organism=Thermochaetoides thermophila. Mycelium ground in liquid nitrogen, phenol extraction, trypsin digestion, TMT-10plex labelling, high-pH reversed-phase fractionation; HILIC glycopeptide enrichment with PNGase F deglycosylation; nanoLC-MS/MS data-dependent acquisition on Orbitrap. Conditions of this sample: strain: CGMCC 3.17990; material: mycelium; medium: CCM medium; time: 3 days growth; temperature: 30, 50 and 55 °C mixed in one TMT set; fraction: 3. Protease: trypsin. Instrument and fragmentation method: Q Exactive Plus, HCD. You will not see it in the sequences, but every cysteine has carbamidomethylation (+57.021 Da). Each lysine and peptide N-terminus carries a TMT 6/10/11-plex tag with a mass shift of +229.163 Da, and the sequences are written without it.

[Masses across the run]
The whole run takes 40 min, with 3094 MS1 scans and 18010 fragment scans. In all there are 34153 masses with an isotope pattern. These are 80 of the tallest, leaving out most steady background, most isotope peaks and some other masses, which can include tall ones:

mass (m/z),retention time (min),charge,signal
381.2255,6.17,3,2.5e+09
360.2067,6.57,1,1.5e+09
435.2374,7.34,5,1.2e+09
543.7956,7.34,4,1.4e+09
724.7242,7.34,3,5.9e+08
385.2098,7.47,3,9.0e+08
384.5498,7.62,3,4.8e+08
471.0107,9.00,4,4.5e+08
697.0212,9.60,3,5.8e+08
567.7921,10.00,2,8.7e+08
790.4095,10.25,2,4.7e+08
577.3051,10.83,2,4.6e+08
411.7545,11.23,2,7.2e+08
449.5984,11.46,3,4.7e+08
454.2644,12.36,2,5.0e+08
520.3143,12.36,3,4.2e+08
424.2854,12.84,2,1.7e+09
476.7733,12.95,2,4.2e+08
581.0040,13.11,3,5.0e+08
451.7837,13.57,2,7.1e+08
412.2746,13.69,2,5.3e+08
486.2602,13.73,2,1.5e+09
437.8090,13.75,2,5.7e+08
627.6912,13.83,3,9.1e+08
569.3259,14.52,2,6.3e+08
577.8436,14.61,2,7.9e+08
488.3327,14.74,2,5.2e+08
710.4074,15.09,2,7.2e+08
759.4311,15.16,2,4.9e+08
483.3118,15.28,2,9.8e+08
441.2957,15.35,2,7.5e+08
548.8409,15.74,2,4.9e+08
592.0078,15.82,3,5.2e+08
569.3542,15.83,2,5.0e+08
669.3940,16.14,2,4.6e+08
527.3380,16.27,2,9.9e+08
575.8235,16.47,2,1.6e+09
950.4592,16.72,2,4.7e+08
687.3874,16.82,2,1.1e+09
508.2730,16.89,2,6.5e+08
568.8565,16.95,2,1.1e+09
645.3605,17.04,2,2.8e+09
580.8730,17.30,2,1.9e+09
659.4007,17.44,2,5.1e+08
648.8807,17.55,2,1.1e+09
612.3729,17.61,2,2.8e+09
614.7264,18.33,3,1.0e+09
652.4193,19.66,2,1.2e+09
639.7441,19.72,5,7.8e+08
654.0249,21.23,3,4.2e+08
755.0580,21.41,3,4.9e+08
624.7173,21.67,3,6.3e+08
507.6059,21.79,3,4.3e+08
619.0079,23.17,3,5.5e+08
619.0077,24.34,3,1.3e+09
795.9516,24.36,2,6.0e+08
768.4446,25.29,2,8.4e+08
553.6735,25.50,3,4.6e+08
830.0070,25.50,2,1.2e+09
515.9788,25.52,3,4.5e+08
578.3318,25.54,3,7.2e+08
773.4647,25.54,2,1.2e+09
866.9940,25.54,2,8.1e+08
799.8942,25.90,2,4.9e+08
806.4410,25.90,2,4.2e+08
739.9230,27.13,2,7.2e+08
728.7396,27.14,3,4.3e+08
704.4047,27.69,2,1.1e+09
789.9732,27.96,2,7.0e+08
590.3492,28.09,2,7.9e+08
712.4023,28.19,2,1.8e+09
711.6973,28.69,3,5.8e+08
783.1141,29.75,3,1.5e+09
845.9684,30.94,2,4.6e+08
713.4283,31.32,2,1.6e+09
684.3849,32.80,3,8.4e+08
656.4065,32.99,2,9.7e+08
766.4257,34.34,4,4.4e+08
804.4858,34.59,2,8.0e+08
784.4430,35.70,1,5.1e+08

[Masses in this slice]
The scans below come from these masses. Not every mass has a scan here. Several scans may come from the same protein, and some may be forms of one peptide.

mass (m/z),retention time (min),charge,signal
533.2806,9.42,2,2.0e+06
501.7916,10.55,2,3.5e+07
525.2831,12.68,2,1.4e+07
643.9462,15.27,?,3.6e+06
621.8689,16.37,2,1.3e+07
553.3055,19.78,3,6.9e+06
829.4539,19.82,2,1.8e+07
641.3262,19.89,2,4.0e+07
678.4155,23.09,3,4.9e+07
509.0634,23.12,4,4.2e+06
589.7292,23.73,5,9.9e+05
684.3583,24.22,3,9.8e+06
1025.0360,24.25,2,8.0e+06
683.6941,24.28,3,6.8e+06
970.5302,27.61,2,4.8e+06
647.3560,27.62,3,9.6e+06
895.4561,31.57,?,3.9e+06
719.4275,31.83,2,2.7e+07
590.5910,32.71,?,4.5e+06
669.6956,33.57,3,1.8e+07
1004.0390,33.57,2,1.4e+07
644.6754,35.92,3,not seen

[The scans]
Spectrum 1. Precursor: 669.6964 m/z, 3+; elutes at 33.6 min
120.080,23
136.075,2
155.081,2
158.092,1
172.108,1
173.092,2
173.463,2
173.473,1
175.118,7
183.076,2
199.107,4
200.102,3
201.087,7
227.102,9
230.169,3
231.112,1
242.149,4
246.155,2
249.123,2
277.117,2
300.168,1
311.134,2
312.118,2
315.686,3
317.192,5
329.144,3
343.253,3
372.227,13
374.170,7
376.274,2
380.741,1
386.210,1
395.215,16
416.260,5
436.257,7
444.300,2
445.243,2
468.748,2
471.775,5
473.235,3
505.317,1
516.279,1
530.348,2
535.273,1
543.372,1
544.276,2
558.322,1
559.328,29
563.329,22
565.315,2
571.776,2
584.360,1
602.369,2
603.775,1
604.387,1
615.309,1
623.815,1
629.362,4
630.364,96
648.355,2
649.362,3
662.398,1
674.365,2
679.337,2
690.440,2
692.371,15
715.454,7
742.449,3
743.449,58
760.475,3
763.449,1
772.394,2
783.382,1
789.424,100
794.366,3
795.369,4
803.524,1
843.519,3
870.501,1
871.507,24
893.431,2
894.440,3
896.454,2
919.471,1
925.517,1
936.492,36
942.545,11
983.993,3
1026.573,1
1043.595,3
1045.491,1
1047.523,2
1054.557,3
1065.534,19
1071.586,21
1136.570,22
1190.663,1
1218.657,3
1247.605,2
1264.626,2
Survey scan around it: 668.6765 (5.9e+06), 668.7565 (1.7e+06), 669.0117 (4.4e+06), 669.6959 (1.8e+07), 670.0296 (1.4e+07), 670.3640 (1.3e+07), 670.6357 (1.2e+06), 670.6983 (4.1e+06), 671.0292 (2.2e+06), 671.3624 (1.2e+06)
Labelled peaks: 175.118 = y1 +R; 246.155 = y2 +A; 317.192 = y3 +A; 416.260 = y4 +V; 563.329 = y5 +F; 692.371 = y6 +E; 789.424 = y7 +P; 395.215 = y7++; 936.492 = y8 +F; 468.748 = y8++; 1065.534 = y9 +E; 1136.570 = y10 +A; 1264.626 = y11 +Q; 343.253 = b1 +L; 444.300 = b2 +T; 559.328 = b3 +D; 630.364 = b4 +A; 743.449 = b5 +L; 871.507 = b6 +Q; 942.545 = b7 +A; 1071.586 = b8 +E; 1218.657 = b9 +F; 158.092 = y1-NH3; 300.168 = y3-NH3; 674.365 = y6-H2O; 772.394 = y7-NH3; 386.210 = y7-H2O++; 919.471 = y8-NH3; 1047.523 = y9-H2O; 1247.605 = y11-NH3; 623.815 = y11-H2O++; 925.517 = b7-NH3; 1054.557 = b8-NH3; 602.369 = a4; 715.454 = a5; 1043.595 = a8; 1190.663 = a9; 172.108 = internal-QA-CO; 173.092 = internal-AE-CO; 183.076 = internal-AE-H2O; 199.107 = internal-PE-CO; 200.102 = internal-QA; 201.087 = internal-AE; 227.102 = internal-PE; 242.149 = internal-LQ; 249.123 = internal-EF-CO; 277.117 = internal-EF; 311.134 = internal-QAE-H2O; 329.144 = internal-QAE; 374.170 = internal-EFP; 473.235 = internal-PEFV; 544.276 = internal-PEFVA; 615.309 = internal-PEFVAA; 120.080 = imm(F); 230.169 = tag ion
Possible sequences: {"LTDALQAEFPEFVAAR": 0.99}

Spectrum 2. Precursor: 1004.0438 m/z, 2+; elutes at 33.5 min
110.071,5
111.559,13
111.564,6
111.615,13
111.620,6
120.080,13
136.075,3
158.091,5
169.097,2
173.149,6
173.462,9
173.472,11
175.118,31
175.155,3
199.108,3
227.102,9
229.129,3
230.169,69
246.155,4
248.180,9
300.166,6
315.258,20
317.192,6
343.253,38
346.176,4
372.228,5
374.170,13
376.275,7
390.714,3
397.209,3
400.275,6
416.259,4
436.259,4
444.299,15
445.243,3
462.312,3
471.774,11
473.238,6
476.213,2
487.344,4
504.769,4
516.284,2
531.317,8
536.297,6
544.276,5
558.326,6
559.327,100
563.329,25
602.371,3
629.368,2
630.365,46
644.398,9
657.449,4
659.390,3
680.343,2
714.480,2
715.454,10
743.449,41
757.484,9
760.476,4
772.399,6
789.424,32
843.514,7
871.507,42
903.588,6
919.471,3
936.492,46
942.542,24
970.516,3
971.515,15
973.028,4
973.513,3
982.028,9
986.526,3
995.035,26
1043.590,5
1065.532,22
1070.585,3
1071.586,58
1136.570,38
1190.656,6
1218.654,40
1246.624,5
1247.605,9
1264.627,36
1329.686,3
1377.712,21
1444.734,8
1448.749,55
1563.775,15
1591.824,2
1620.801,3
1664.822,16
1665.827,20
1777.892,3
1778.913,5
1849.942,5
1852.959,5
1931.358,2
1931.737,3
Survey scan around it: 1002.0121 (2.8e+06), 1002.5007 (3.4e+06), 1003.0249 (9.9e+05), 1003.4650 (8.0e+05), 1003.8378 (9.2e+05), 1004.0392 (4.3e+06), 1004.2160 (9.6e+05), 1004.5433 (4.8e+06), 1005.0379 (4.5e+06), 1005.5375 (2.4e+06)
The same neutral mass as scan 1, in a different charge state and at about the same time. Recurring here: scan 1's y3, y4, y5, y7, y8, y9, y10 and y11.
Labelled peaks: 175.118 = y1 +R; 246.155 = y2 +A; 317.192 = y3 +A; 416.259 = y4 +V; 563.329 = y5 +F; 789.424 = y7 +PE; 936.492 = y8 +F; 1065.532 = y9 +E; 1136.570 = y10 +A; 1264.627 = y11 +Q; 1377.712 = y12 +L; 1448.749 = y13 +A; 1563.775 = y14 +D; 1664.822 = y15 +T; 343.253 = b1 +L; 444.299 = b2 +T; 559.327 = b3 +D; 630.365 = b4 +A; 743.449 = b5 +L; 871.507 = b6 +Q; 942.542 = b7 +A; 1071.586 = b8 +E; 1218.654 = b9 +F; 1591.824 = b12 +PEF; 158.091 = y1-NH3; 229.129 = y2-NH3; 300.166 = y3-NH3; 772.399 = y7-NH3; 919.471 = y8-NH3; 1246.624 = y11-H2O; 1247.605 = y11-NH3; 315.258 = a1; 602.371 = a4; 715.454 = a5; 843.514 = a6; 1043.590 = a8; 1190.656 = a9; 995.035 = parent-H2O++; 199.108 = internal-PE-CO; 227.102 = internal-PE; 374.170 = internal-EFP; 473.238 = internal-PEFV; 476.213 = internal-QAEF; 544.276 = internal-PEFVA; 120.080 = imm(F); 230.169 = tag ion; 1665.827 = y15 isotope
Possible sequences: {"LTDALQAEFPEFVAAR": 0.99}

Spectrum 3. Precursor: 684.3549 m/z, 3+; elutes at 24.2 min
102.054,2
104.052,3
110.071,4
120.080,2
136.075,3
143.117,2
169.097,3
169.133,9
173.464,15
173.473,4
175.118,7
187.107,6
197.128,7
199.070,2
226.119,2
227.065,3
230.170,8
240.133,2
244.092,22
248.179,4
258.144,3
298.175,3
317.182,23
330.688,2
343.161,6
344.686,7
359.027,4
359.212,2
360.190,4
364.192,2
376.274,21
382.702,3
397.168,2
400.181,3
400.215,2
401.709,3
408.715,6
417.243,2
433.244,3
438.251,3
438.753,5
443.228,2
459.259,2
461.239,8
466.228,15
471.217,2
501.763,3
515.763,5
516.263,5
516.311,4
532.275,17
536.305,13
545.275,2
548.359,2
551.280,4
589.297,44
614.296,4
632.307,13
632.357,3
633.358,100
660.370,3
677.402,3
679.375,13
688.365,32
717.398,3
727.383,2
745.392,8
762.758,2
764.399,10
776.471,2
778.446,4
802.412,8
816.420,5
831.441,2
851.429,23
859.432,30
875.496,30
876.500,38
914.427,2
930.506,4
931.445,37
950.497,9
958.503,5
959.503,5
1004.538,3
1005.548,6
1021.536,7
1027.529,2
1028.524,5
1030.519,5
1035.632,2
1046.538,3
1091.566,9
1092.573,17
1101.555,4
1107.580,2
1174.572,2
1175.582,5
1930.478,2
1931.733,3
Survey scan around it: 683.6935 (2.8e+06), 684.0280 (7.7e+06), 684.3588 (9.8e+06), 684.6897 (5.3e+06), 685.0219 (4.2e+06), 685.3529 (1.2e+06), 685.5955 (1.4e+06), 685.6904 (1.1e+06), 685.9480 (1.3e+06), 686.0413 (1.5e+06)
Labelled peaks: 175.118 = y1 +R; 417.243 = y3 +IE; 516.311 = y4 +V; 679.375 = y5 +Y; 778.446 = y6 +V; 875.496 = y7 +P; 438.251 = y7++; 1004.538 = y8 +E; 1091.566 = y9 +S; 359.212 = b1 +E; 545.275 = b3 +EG; 632.307 = b4 +S; 745.392 = b5 +L; 802.412 = b6 +G; 859.432 = b7 +G; 958.503 = b8 +V; 1174.572 = b10 +SE; 400.215 = y3-NH3; 614.296 = b4-H2O; 727.383 = b5-H2O; 1027.529 = b9-H2O; 717.398 = a5; 831.441 = a7; 930.506 = a8; 102.054 = imm(E); 136.075 = imm(Y); 230.170 = tag ion; 438.753 = y7++ isotope; 876.500 = y7 isotope; 959.503 = b8 isotope; 1005.548 = y8 isotope; 1028.524 = b9-H2O isotope; 1092.573 = y9 isotope; 1175.582 = b10 isotope
Possible sequences: {"EEGSLGGVSEPVYVIER with an M+2 precursor": 0.90}

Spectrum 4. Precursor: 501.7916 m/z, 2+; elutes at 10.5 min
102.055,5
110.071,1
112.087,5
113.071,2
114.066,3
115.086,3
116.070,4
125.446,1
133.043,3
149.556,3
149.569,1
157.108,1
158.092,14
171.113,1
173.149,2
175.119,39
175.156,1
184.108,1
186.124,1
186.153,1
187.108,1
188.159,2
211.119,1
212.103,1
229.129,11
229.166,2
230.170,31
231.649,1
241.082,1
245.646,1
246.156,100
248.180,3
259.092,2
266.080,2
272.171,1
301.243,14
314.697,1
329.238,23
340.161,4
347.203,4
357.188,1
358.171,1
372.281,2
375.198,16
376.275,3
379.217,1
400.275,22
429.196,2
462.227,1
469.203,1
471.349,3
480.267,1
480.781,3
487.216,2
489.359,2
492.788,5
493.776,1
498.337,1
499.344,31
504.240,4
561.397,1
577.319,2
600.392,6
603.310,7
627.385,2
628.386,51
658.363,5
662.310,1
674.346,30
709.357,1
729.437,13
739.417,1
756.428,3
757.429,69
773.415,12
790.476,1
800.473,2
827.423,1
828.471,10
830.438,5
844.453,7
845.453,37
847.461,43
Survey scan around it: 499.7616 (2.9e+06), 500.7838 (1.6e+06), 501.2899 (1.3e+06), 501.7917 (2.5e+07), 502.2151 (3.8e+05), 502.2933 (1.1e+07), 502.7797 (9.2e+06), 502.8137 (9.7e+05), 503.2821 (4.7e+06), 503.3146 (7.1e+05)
Labelled peaks: 175.119 = y1 +R; 246.156 = y2 +A; 375.198 = y3 +E; 504.240 = y4 +E; 603.310 = y5 +V; 674.346 = y6 +A; 329.238 = b1 +V; 400.275 = b2 +A; 499.344 = b3 +V; 628.386 = b4 +E; 757.429 = b5 +E; 828.471 = b6 +A; 157.108 = y1-H2O; 158.092 = y1-NH3; 229.129 = y2-NH3; 357.188 = y3-H2O; 358.171 = y3-NH3; 487.216 = y4-NH3; 739.417 = b5-H2O; 301.243 = a1; 372.281 = a2; 471.349 = a3; 600.392 = a4; 729.437 = a5; 800.473 = a6; 492.788 = parent-H2O++; 171.113 = internal-AV; 241.082 = internal-EE-H2O; 259.092 = internal-EE; 429.196 = internal-AVEE; 102.055 = imm(E); 112.087 = imm(R-NH3); 230.170 = tag ion
Possible sequences: {"VAVEEAR": 0.99}
Apparently also in the isolation window: LAEDATR/2 at m/z 502.78, with 347.203 = y3; 462.227 = y4; 658.363 = b4; 662.310 = y6

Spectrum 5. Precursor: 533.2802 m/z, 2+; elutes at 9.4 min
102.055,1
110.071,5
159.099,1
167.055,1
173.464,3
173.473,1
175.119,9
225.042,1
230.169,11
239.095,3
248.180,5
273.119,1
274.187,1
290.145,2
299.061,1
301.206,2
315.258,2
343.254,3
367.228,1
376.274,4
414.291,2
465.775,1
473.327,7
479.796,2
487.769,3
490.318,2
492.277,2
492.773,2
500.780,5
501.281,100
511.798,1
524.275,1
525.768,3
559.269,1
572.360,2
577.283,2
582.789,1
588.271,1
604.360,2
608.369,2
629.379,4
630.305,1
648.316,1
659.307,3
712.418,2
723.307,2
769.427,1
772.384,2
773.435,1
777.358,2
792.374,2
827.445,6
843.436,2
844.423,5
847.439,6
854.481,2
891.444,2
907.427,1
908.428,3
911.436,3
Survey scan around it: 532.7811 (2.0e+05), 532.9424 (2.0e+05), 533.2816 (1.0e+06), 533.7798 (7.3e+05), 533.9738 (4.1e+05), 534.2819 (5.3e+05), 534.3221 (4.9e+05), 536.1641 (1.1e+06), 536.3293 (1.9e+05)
Labelled peaks: 175.119 = y1 +R; 290.145 = y2 +D; 723.307 = y7; 343.254 = b1 +L; 414.291 = b2 +A; 572.360 = b4 +SA; 629.379 = b5 +G; 891.444 = b7 +M[Oxidation]D; 273.119 = y2-NH3; 239.095 = y4-NH3++; 588.271 = y6-CH4SO; 659.307 = y7-CH4SO; 712.418 = b6-CH4SO; 827.445 = b7-CH4SO; 315.258 = a1; 473.327 = a3; 501.281 = parent-CH4SO++; 524.275 = parent-H2O++; 230.169 = tag ion
Possible sequences: {"LASAGM[Oxidation]DR": 0.99}

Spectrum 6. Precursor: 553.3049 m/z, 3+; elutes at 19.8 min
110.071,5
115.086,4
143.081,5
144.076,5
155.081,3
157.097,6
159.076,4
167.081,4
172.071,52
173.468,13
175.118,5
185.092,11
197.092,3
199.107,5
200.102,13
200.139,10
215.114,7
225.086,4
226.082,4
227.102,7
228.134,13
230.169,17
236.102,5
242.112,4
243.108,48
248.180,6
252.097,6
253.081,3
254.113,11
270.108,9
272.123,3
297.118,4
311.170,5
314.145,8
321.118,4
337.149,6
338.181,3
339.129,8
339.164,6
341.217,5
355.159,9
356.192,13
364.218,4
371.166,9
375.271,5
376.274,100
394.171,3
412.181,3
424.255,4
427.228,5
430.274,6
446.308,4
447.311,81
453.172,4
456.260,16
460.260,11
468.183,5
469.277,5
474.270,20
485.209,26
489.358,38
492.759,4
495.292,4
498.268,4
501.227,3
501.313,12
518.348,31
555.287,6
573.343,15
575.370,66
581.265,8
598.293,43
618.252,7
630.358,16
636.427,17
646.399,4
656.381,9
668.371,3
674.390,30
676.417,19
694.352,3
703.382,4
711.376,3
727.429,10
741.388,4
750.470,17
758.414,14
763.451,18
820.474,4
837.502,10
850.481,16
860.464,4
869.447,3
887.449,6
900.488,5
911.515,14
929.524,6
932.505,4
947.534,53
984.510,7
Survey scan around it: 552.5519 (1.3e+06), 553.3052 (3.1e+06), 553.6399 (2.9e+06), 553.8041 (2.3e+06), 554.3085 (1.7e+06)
Labelled peaks: 175.118 = y1 +R; 430.274 = y4 +AAL; 501.313 = y5 +A; 630.358 = y6 +E; 758.414 = y7 +Q; 887.449 = y8 +E; 984.510 = y9 +P; 492.759 = y9++; 460.260 = b2 +TE; 573.343 = b3 +L; 674.390 = b4 +T; 900.488 = b6 +PE; 741.388 = y7-NH3; 869.447 = y8-H2O; 656.381 = b4-H2O; 646.399 = a4; 230.169 = tag ion
Possible sequences: {"TELTPEQEAAALR": 0.90}

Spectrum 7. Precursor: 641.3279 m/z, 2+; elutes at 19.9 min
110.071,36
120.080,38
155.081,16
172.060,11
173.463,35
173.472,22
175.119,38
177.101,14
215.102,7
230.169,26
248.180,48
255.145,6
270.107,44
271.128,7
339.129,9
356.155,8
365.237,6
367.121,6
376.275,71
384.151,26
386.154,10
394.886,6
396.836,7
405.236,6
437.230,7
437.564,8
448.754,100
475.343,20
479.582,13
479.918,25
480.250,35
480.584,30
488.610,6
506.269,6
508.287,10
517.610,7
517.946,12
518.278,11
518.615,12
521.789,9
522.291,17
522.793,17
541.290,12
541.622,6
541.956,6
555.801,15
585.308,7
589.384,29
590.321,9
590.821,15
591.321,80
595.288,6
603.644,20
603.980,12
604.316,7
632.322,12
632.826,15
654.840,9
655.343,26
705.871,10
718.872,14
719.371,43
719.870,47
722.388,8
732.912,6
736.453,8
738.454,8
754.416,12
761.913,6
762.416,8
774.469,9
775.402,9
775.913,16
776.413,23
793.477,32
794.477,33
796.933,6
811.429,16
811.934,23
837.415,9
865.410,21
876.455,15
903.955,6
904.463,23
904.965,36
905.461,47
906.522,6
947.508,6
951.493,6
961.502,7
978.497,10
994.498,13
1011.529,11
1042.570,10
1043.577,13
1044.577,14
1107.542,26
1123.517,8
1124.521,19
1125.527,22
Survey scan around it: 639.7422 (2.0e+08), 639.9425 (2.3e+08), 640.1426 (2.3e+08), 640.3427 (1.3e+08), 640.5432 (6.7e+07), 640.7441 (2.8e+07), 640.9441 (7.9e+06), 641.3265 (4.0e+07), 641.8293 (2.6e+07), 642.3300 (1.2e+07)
Labelled peaks: no ion series assigned
Possible sequences: no confident match

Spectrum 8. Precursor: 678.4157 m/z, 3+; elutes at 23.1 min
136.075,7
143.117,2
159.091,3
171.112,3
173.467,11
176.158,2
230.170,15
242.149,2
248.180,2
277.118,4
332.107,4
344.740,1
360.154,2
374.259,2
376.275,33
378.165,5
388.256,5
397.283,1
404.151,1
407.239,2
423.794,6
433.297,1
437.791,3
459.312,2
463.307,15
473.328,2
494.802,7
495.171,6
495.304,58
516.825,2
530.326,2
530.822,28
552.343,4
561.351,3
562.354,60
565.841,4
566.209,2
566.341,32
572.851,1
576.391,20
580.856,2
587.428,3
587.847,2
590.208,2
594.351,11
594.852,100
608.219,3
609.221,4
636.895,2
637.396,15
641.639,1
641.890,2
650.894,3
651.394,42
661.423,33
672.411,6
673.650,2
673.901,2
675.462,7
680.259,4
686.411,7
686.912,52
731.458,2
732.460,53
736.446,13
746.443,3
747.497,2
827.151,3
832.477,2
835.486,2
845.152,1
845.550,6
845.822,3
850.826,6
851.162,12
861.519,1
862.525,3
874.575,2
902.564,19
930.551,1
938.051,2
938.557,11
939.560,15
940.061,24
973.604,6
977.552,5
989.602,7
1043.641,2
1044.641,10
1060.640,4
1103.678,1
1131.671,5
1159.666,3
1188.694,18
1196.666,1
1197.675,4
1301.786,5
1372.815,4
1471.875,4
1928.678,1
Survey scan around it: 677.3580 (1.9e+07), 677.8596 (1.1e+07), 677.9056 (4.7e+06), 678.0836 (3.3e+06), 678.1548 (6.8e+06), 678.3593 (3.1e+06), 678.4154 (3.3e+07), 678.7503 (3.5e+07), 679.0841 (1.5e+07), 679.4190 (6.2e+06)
Labelled peaks: 376.275 = y1 +K; 562.354 = y2 +W; 661.423 = y3 +V; 732.460 = y4 +A; 845.550 = y5 +I; 902.564 = y6 +G; 973.604 = y7 +A; 1044.641 = y8 +A; 1159.666 = y9 +D; 587.428 = b1 +K; 344.740 = b2++ +T; 388.256 = b3++ +S; 874.575 = b4 +V; 437.791 = b4++; 989.602 = b5 +D; 495.304 = b5++; 1060.640 = b6 +A; 530.822 = b6++; 1131.671 = b7 +A; 566.341 = b7++; 1188.694 = b8 +G; 594.852 = b8++; 1301.786 = b9 +I; 651.394 = b9++; 1372.815 = b10 +A; 686.912 = b10++; 1471.875 = b11 +V; 736.446 = b11++; 1103.678 = a7; 672.411 = parent-H2O+++; 143.117 = internal-GI-CO; 171.112 = internal-GI; 242.149 = internal-AGI; 159.091 = imm(W); 230.170 = tag ion
Possible sequences: {"KTSVDAAGIAVWK": 0.99}

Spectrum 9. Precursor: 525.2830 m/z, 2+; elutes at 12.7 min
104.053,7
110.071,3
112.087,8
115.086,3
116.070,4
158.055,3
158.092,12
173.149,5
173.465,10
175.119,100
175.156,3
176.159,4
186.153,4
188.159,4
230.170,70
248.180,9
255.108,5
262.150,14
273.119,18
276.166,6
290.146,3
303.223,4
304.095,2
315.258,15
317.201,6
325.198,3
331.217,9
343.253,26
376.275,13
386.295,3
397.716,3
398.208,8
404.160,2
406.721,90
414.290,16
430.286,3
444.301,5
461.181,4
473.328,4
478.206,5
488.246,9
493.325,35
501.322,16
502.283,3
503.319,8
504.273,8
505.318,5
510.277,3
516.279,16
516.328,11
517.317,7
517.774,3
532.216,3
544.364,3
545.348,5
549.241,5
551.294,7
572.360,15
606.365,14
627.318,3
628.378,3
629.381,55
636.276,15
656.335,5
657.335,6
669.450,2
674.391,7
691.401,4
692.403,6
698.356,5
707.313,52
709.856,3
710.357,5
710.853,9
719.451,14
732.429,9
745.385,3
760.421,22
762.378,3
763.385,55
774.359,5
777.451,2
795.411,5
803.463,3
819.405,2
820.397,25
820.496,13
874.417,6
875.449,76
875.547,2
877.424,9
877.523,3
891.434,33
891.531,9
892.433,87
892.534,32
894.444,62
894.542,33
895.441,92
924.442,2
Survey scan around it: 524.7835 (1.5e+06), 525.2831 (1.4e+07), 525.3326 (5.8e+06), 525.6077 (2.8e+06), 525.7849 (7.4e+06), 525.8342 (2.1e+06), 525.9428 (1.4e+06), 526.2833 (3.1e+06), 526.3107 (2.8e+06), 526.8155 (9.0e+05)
Relative to scan 5, the neutral mass is about 15.99 Da lighter. Recurring here: that scan's b1, b2, b4, b5, y1 and y2. Shifted by that mass: scan 5's b7 to 875.449, y7 to 707.313.
Labelled peaks: 175.119 = y1 +R; 290.146 = y2 +D; 478.206 = y4 +GM; 549.241 = y5 +A; 636.276 = y6 +S; 707.313 = y7 +A; 343.253 = b1 +L; 414.290 = b2 +A; 501.322 = b3 +S; 572.360 = b4 +A; 629.381 = b5 +G; 760.421 = b6 +M; 875.449 = b7 +D; 158.092 = y1-NH3; 273.119 = y2-NH3; 404.160 = y3-NH3; 461.181 = y4-NH3; 532.216 = y5-NH3; 315.258 = a1; 386.295 = a2; 473.328 = a3; 544.364 = a4; 732.429 = a6; 516.279 = parent-H2O++; 304.095 = internal-GMD; 104.053 = imm(M); 112.087 = imm(R-NH3); 230.170 = tag ion
Possible sequences: {"LASAGMDR": 0.99}

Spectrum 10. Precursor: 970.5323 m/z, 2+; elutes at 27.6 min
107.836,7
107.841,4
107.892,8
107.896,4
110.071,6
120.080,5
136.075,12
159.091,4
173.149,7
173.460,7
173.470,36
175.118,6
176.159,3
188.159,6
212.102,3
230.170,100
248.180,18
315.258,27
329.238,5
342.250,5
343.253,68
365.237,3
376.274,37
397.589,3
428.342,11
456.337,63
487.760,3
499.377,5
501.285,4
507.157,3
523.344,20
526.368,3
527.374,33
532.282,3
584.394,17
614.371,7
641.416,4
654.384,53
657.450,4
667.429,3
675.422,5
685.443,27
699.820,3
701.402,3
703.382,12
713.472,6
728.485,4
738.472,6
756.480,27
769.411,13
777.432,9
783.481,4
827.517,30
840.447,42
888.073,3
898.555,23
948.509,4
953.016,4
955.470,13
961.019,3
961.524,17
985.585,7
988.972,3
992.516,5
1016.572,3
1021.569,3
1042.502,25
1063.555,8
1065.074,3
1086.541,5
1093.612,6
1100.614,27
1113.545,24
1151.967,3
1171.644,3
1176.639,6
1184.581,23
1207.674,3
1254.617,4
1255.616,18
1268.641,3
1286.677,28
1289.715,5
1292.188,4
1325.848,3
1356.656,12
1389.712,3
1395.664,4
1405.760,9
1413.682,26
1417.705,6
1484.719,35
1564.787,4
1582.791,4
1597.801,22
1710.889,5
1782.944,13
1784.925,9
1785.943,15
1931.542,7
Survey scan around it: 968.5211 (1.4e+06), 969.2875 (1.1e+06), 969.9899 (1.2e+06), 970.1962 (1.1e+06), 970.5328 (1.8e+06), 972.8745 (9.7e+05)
Labelled peaks: 376.274 = y1 +K; 523.344 = y2 +F; 654.384 = y3 +M; 769.411 = y4 +D; 840.447 = y5 +A; 955.470 = y6 +D; 1042.502 = y7 +S; 1113.545 = y8 +A; 1184.581 = y9 +A; 1255.616 = y10 +A; 1356.656 = y11 +T; 1413.682 = y12 +G; 1484.719 = y13 +A; 1597.801 = y14 +I; 343.253 = b1 +L; 456.337 = b2 +I; 527.374 = b3 +A; 584.394 = b4 +G; 685.443 = b5 +T; 756.480 = b6 +A; 827.517 = b7 +A; 898.555 = b8 +A; 985.585 = b9 +S; 1100.614 = b10 +D; 1171.644 = b11 +A; 1286.677 = b12 +D; 1417.705 = b13 +M; 1564.787 = b14 +F; 1395.664 = y12-H2O; 667.429 = b5-H2O; 738.472 = b6-H2O; 315.258 = a1; 428.342 = a2; 499.377 = a3; 657.450 = a5; 728.485 = a6; 1389.712 = a13; 961.524 = parent-H2O++; 120.080 = imm(F); 230.170 = tag ion
Possible sequences: {"LIAGTAAASDADMFK": 0.99}

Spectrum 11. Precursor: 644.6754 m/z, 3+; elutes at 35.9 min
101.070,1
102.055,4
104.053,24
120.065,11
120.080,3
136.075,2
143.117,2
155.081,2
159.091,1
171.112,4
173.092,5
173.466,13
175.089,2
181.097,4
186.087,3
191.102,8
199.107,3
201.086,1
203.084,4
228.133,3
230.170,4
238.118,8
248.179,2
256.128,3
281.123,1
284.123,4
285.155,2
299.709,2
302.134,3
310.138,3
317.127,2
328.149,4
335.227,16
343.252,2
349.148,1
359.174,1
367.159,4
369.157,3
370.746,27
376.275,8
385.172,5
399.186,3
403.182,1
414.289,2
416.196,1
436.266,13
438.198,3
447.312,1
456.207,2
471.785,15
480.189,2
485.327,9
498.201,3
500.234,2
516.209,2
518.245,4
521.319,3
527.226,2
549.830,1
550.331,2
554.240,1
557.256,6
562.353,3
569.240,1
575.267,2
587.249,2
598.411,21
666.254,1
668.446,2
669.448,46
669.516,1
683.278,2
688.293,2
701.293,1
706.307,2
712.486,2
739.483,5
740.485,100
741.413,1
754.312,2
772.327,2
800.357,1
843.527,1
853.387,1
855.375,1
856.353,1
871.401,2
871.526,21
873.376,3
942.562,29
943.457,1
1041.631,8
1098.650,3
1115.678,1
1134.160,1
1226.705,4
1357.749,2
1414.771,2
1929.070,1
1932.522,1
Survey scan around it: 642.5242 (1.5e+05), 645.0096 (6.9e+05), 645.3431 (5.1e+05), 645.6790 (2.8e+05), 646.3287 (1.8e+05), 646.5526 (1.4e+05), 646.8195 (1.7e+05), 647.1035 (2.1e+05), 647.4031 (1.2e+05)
Labelled peaks: 120.065 = y1 +T; 191.102 = y2 +A; 518.245 = y5 +PTE; 575.267 = y6 +G; 706.307 = y7 +M; 343.252 = b1 +L; 414.289 = b2 +A; 485.327 = b3 +A; 598.411 = b4 +L; 669.448 = b5 +A; 740.485 = b6 +A; 871.526 = b7 +M; 942.562 = b8 +A; 1041.631 = b9 +V; 1098.650 = b10 +G; 1226.705 = b11 +Q; 1357.749 = b12 +M; 1414.771 = b13 +G; 102.055 = y1-H2O; 173.092 = y2-H2O; 302.134 = y3-H2O; 403.182 = y4-H2O; 500.234 = y5-H2O; 557.256 = y6-H2O; 688.293 = y7-H2O; 873.376 = y9-H2O; 712.486 = a6; 843.527 = a7; 143.117 = internal-AV-CO; 155.081 = internal-GP; 171.112 = internal-AV; 175.089 = internal-AM-CO; 181.097 = internal-PT-H2O; 186.087 = internal-GQ; 199.107 = internal-PT; 201.086 = internal-EA; 203.084 = internal-AM; 228.133 = internal-AVG; 238.118 = internal-GPT-H2O; 256.128 = internal-GPT; 285.155 = internal-VGQ; 310.138 = internal-PTE-H2O; 317.127 = internal-GQM; 328.149 = internal-PTE; 359.174 = internal-MAVG; 385.172 = internal-GPTE; 399.186 = internal-PTEA; 416.196 = internal-VGQM; 101.070 = imm(Q); 104.053 = imm(M); 230.170 = tag ion
Possible sequences: {"LAALAAMAVGQMGPTEAT": 0.99}

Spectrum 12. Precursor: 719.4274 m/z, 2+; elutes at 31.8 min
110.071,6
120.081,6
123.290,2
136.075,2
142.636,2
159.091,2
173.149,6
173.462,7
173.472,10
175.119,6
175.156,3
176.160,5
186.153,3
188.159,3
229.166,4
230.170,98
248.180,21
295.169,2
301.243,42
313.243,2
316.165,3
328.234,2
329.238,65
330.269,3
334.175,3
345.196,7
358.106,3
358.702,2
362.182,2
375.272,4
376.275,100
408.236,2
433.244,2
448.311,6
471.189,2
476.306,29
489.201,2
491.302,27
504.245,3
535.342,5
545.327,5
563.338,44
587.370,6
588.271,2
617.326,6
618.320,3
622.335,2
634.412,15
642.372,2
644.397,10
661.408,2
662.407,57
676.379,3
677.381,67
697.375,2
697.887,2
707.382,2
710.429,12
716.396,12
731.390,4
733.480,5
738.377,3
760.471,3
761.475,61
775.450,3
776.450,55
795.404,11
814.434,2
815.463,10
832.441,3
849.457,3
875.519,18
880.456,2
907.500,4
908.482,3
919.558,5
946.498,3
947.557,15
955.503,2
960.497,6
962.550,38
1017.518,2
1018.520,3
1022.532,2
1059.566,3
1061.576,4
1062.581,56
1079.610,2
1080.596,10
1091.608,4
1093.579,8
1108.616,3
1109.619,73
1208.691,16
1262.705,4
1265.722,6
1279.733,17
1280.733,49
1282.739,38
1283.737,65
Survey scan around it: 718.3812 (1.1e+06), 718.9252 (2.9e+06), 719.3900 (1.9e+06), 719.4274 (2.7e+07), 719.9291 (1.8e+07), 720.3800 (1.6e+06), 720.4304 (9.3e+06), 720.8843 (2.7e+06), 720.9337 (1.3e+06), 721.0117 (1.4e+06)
Labelled peaks: 376.275 = y1 +K; 491.302 = y2 +D; 677.381 = y3 +W; 776.450 = y4 +V; 875.519 = y5 +V; 962.550 = y6 +S; 1109.619 = y7 +F; 329.238 = b1 +V; 476.306 = b2 +F; 563.338 = b3 +S; 662.407 = b4 +V; 761.475 = b5 +V; 947.557 = b6 +W; 1062.581 = b7 +D; 1091.608 = y7-H2O; 545.327 = b3-H2O; 644.397 = b4-H2O; 301.243 = a1; 448.311 = a2; 535.342 = a3; 634.412 = a4; 733.480 = a5; 919.558 = a6; 710.429 = parent-H2O++; 316.165 = internal-FSV-H2O; 334.175 = internal-FSV; 433.244 = internal-FSVV; 120.081 = imm(F); 159.091 = imm(W); 230.170 = tag ion
Possible sequences: {"VFSVVWDK": 0.99}
Apparently also in the isolation window: NCIVVMTSNLGAEYLSR/3 at m/z 719.37, with 175.119 = y1; 504.245 = b2; 617.326 = b3; 716.396 = b4; 738.377 = y6; 795.404 = y7; 815.463 = b5; 908.482 = y8; 946.498 = b6; 1022.532 = y9

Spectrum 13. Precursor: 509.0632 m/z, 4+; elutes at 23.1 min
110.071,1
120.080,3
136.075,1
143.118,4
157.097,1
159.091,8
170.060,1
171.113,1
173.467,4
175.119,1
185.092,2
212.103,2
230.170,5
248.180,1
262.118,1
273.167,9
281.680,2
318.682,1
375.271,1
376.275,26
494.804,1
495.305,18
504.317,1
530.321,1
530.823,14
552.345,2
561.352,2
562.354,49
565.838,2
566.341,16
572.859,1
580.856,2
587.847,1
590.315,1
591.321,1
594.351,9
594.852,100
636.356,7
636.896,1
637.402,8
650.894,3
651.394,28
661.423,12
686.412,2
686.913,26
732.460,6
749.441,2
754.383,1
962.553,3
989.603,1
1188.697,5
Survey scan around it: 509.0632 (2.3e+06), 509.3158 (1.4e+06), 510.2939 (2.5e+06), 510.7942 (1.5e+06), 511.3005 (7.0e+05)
Same neutral mass as scan 8, in a different charge state and at about the same time. Recurring here: that scan's b8, b8++, b9++, b10++, y1, y2, y3 and y4.
Labelled peaks: 376.275 = y1 +K; 562.354 = y2 +W; 281.680 = y2++; 661.423 = y3 +V; 732.460 = y4 +A; 989.603 = b5; 495.305 = b5++; 530.823 = b6++ +A; 566.341 = b7++ +A; 1188.697 = b8 +G; 594.852 = b8++; 651.394 = b9++ +I; 686.913 = b10++ +A; 273.167 = y2-NH3++; 143.118 = internal-GI-CO; 171.113 = internal-GI; 159.091 = imm(W); 230.170 = tag ion
Possible sequences: {"KTSVDAAGIAVWK": 0.99}

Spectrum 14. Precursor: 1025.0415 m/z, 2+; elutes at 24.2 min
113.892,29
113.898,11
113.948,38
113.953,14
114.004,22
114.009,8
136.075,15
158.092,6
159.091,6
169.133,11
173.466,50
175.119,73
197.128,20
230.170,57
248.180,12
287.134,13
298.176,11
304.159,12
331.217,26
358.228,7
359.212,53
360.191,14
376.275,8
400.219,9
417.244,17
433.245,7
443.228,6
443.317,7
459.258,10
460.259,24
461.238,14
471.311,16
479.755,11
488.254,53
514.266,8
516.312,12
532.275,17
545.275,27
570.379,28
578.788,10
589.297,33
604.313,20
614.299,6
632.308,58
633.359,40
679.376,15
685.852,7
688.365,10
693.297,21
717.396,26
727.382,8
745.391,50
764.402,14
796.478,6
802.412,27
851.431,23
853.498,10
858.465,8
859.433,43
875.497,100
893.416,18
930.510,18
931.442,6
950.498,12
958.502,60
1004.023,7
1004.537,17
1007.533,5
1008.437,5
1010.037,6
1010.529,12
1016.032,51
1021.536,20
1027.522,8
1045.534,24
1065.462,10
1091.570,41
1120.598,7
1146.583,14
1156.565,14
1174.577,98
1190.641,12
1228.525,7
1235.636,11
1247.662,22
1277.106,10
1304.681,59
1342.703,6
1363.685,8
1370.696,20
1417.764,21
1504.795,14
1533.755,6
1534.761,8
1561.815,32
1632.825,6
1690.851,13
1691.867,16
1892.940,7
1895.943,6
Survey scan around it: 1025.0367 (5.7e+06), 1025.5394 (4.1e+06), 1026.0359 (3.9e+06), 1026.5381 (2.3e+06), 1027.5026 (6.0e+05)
Labelled peaks: 175.119 = y1 +R; 304.159 = y2 +E; 417.244 = y3 +I; 516.312 = y4 +V; 679.376 = y5 +Y; 875.497 = y7 +PV; 1004.537 = y8 +E; 1091.570 = y9 +S; 1190.641 = y10 +V; 1247.662 = y11 +G; 1304.681 = y12 +G; 1417.764 = y13 +L; 1504.795 = y14 +S; 1561.815 = y15 +G; 1690.851 = y16 +E; 359.212 = b1 +E; 488.254 = b2 +E; 545.275 = b3 +G; 632.308 = b4 +S; 745.391 = b5 +L; 802.412 = b6 +G; 859.433 = b7 +G; 958.502 = b8 +V; 1045.534 = b9 +S; 1174.577 = b10 +E; 1370.696 = b12 +PV; 1533.755 = b13 +Y; 1632.825 = b14 +V; 158.092 = y1-NH3; 287.134 = y2-NH3; 400.219 = y3-NH3; 858.465 = y7-NH3; 614.299 = b4-H2O; 727.382 = b5-H2O; 1027.522 = b9-H2O; 1156.565 = b10-H2O; 331.217 = a1; 460.259 = a2; 604.313 = a4; 717.396 = a5; 930.510 = a8; 1146.583 = a10; 1342.703 = a12; 1016.032 = parent-H2O++; 169.133 = internal-PV-CO; 197.128 = internal-PV; 360.191 = internal-PVY; 459.258 = internal-PVYV; 136.075 = imm(Y); 230.170 = tag ion; 1534.761 = b13 isotope; 1691.867 = y16 isotope
Possible sequences: {"EEGSLGGVSEPVYVIER": 0.99}

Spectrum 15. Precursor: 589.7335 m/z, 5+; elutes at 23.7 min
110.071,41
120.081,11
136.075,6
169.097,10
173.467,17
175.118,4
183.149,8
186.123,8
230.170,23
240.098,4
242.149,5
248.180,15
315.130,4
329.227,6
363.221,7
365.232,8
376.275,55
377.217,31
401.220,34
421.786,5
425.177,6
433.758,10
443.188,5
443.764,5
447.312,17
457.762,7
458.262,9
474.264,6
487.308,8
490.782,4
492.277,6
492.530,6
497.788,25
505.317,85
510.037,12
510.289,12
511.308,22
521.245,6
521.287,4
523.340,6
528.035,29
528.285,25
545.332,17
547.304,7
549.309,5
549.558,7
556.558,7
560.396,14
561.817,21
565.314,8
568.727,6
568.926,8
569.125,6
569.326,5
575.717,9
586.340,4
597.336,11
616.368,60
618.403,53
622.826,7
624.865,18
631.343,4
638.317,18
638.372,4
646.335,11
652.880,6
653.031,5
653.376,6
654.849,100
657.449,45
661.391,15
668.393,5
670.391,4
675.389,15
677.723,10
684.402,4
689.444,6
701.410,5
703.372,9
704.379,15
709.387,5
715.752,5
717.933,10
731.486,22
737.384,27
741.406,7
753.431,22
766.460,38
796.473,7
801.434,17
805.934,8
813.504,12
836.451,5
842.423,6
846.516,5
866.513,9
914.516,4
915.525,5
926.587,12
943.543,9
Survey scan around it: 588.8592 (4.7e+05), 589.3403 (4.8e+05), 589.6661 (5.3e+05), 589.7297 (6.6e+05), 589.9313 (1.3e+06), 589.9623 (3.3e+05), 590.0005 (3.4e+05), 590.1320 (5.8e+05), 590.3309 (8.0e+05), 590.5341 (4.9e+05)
Labelled peaks: no ion series assigned
Possible sequences: not identified

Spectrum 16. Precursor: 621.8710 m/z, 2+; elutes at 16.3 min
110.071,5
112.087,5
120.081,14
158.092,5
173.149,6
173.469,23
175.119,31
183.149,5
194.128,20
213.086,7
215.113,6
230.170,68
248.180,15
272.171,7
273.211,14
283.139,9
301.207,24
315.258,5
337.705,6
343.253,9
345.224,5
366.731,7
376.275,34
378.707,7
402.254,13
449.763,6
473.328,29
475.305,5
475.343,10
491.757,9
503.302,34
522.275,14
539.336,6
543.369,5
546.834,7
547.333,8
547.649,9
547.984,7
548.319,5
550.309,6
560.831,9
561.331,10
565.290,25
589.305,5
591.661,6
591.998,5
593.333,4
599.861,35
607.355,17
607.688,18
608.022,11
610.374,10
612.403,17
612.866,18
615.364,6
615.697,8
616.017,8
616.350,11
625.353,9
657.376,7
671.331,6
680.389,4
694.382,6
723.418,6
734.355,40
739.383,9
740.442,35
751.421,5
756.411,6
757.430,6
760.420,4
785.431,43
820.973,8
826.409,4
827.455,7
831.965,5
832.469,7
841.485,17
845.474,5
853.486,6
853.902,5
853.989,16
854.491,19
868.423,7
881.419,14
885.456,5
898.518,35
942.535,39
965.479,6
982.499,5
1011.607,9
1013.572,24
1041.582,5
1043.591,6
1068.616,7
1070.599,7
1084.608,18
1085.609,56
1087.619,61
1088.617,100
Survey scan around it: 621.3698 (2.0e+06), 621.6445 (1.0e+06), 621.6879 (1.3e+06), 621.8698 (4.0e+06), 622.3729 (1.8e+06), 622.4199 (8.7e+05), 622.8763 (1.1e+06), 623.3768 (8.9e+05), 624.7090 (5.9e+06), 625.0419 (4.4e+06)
Labelled peaks: 175.119 = y1 +R; 345.224 = y3 +IG; 740.442 = y7; 841.485 = y8 +T; 942.535 = y9 +T; 301.207 = b1 +A; 402.254 = b2 +T; 503.302 = b3 +T; 657.376 = b5 +PG; 785.431 = b6 +Q; 898.518 = b7 +L; 1011.607 = b8 +I; 1068.616 = b9 +G; 158.092 = y1-NH3; 215.113 = y2-NH3; 723.418 = y7-NH3; 273.211 = a1; 475.305 = a3; 612.866 = parent-H2O++; 283.139 = internal-PGQ; 112.087 = imm(R-NH3); 230.170 = tag ion
Possible sequences: {"ATTPGQLIGR": 0.99}

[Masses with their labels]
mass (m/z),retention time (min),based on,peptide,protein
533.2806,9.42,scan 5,LASAGM[Oxidation]DR,YTM1
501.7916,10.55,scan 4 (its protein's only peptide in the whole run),VAVEEAR,"37S ribosomal protein S25, mitochondrial (G0RZ20) (rests on one peptide)"
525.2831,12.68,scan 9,LASAGMDR,YTM1
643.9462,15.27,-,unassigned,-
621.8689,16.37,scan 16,ATTPGQLIGR,Zn(2)-C6 fungal-type domain-containing protein (G0SB04)
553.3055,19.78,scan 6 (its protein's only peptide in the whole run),TELTPEQEAAALR,Uncharacterized protein (G0RZE4) (rests on one peptide)
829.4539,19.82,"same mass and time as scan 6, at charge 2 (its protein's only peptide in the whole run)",TELTPEQEAAALR,Uncharacterized protein (G0RZE4) (rests on one peptide)
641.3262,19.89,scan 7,unassigned,-
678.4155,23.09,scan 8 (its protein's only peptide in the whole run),KTSVDAAGIAVWK,3-hydroxyisobutyryl-CoA hydrolase (G0SFA5) (rests on one peptide)
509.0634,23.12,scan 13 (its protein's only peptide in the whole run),KTSVDAAGIAVWK,3-hydroxyisobutyryl-CoA hydrolase (G0SFA5) (rests on one peptide)
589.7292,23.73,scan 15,unassigned,-
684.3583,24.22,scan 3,EEGSLGGVSEPVYVIER with an M+2 precursor,YTM1
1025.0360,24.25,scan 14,EEGSLGGVSEPVYVIER,YTM1
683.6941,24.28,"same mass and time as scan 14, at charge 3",EEGSLGGVSEPVYVIER,YTM1
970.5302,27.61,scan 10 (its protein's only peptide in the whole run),LIAGTAAASDADMFK,aromatic-amino-acid transaminase (G0SCM0) (rests on one peptide)
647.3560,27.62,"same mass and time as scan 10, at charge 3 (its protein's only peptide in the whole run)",LIAGTAAASDADMFK,aromatic-amino-acid transaminase (G0SCM0) (rests on one peptide)
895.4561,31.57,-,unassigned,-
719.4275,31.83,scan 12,VFSVVWDK,YTM1
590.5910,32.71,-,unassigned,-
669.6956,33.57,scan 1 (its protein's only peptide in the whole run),LTDALQAEFPEFVAAR,COP9 signalosome complex subunit 4 (G0RZP3) (rests on one peptide)
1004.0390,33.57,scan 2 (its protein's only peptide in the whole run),LTDALQAEFPEFVAAR,COP9 signalosome complex subunit 4 (G0RZP3) (rests on one peptide)
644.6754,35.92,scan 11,LAALAAMAVGQMGPTEAT,Zn(2)-C6 fungal-type domain-containing protein (G0SB04)

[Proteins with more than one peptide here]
- Scans 3, 5, 9, 12 and 14: 3 peptides of Ribosome biogenesis protein YTM1 (YTM1, G0SFB5, Chaetomium thermophilum). These scans cover residues 191-198, 427-443 and 463-470 of its 495 residues.
- Scans 11 and 16: 2 peptides of Zn(2)-C6 fungal-type domain-containing protein (CTHT_0048430, G0SB04, Chaetomium thermophilum). These scans cover residues 241-250 and 591-608 of its 608 residues.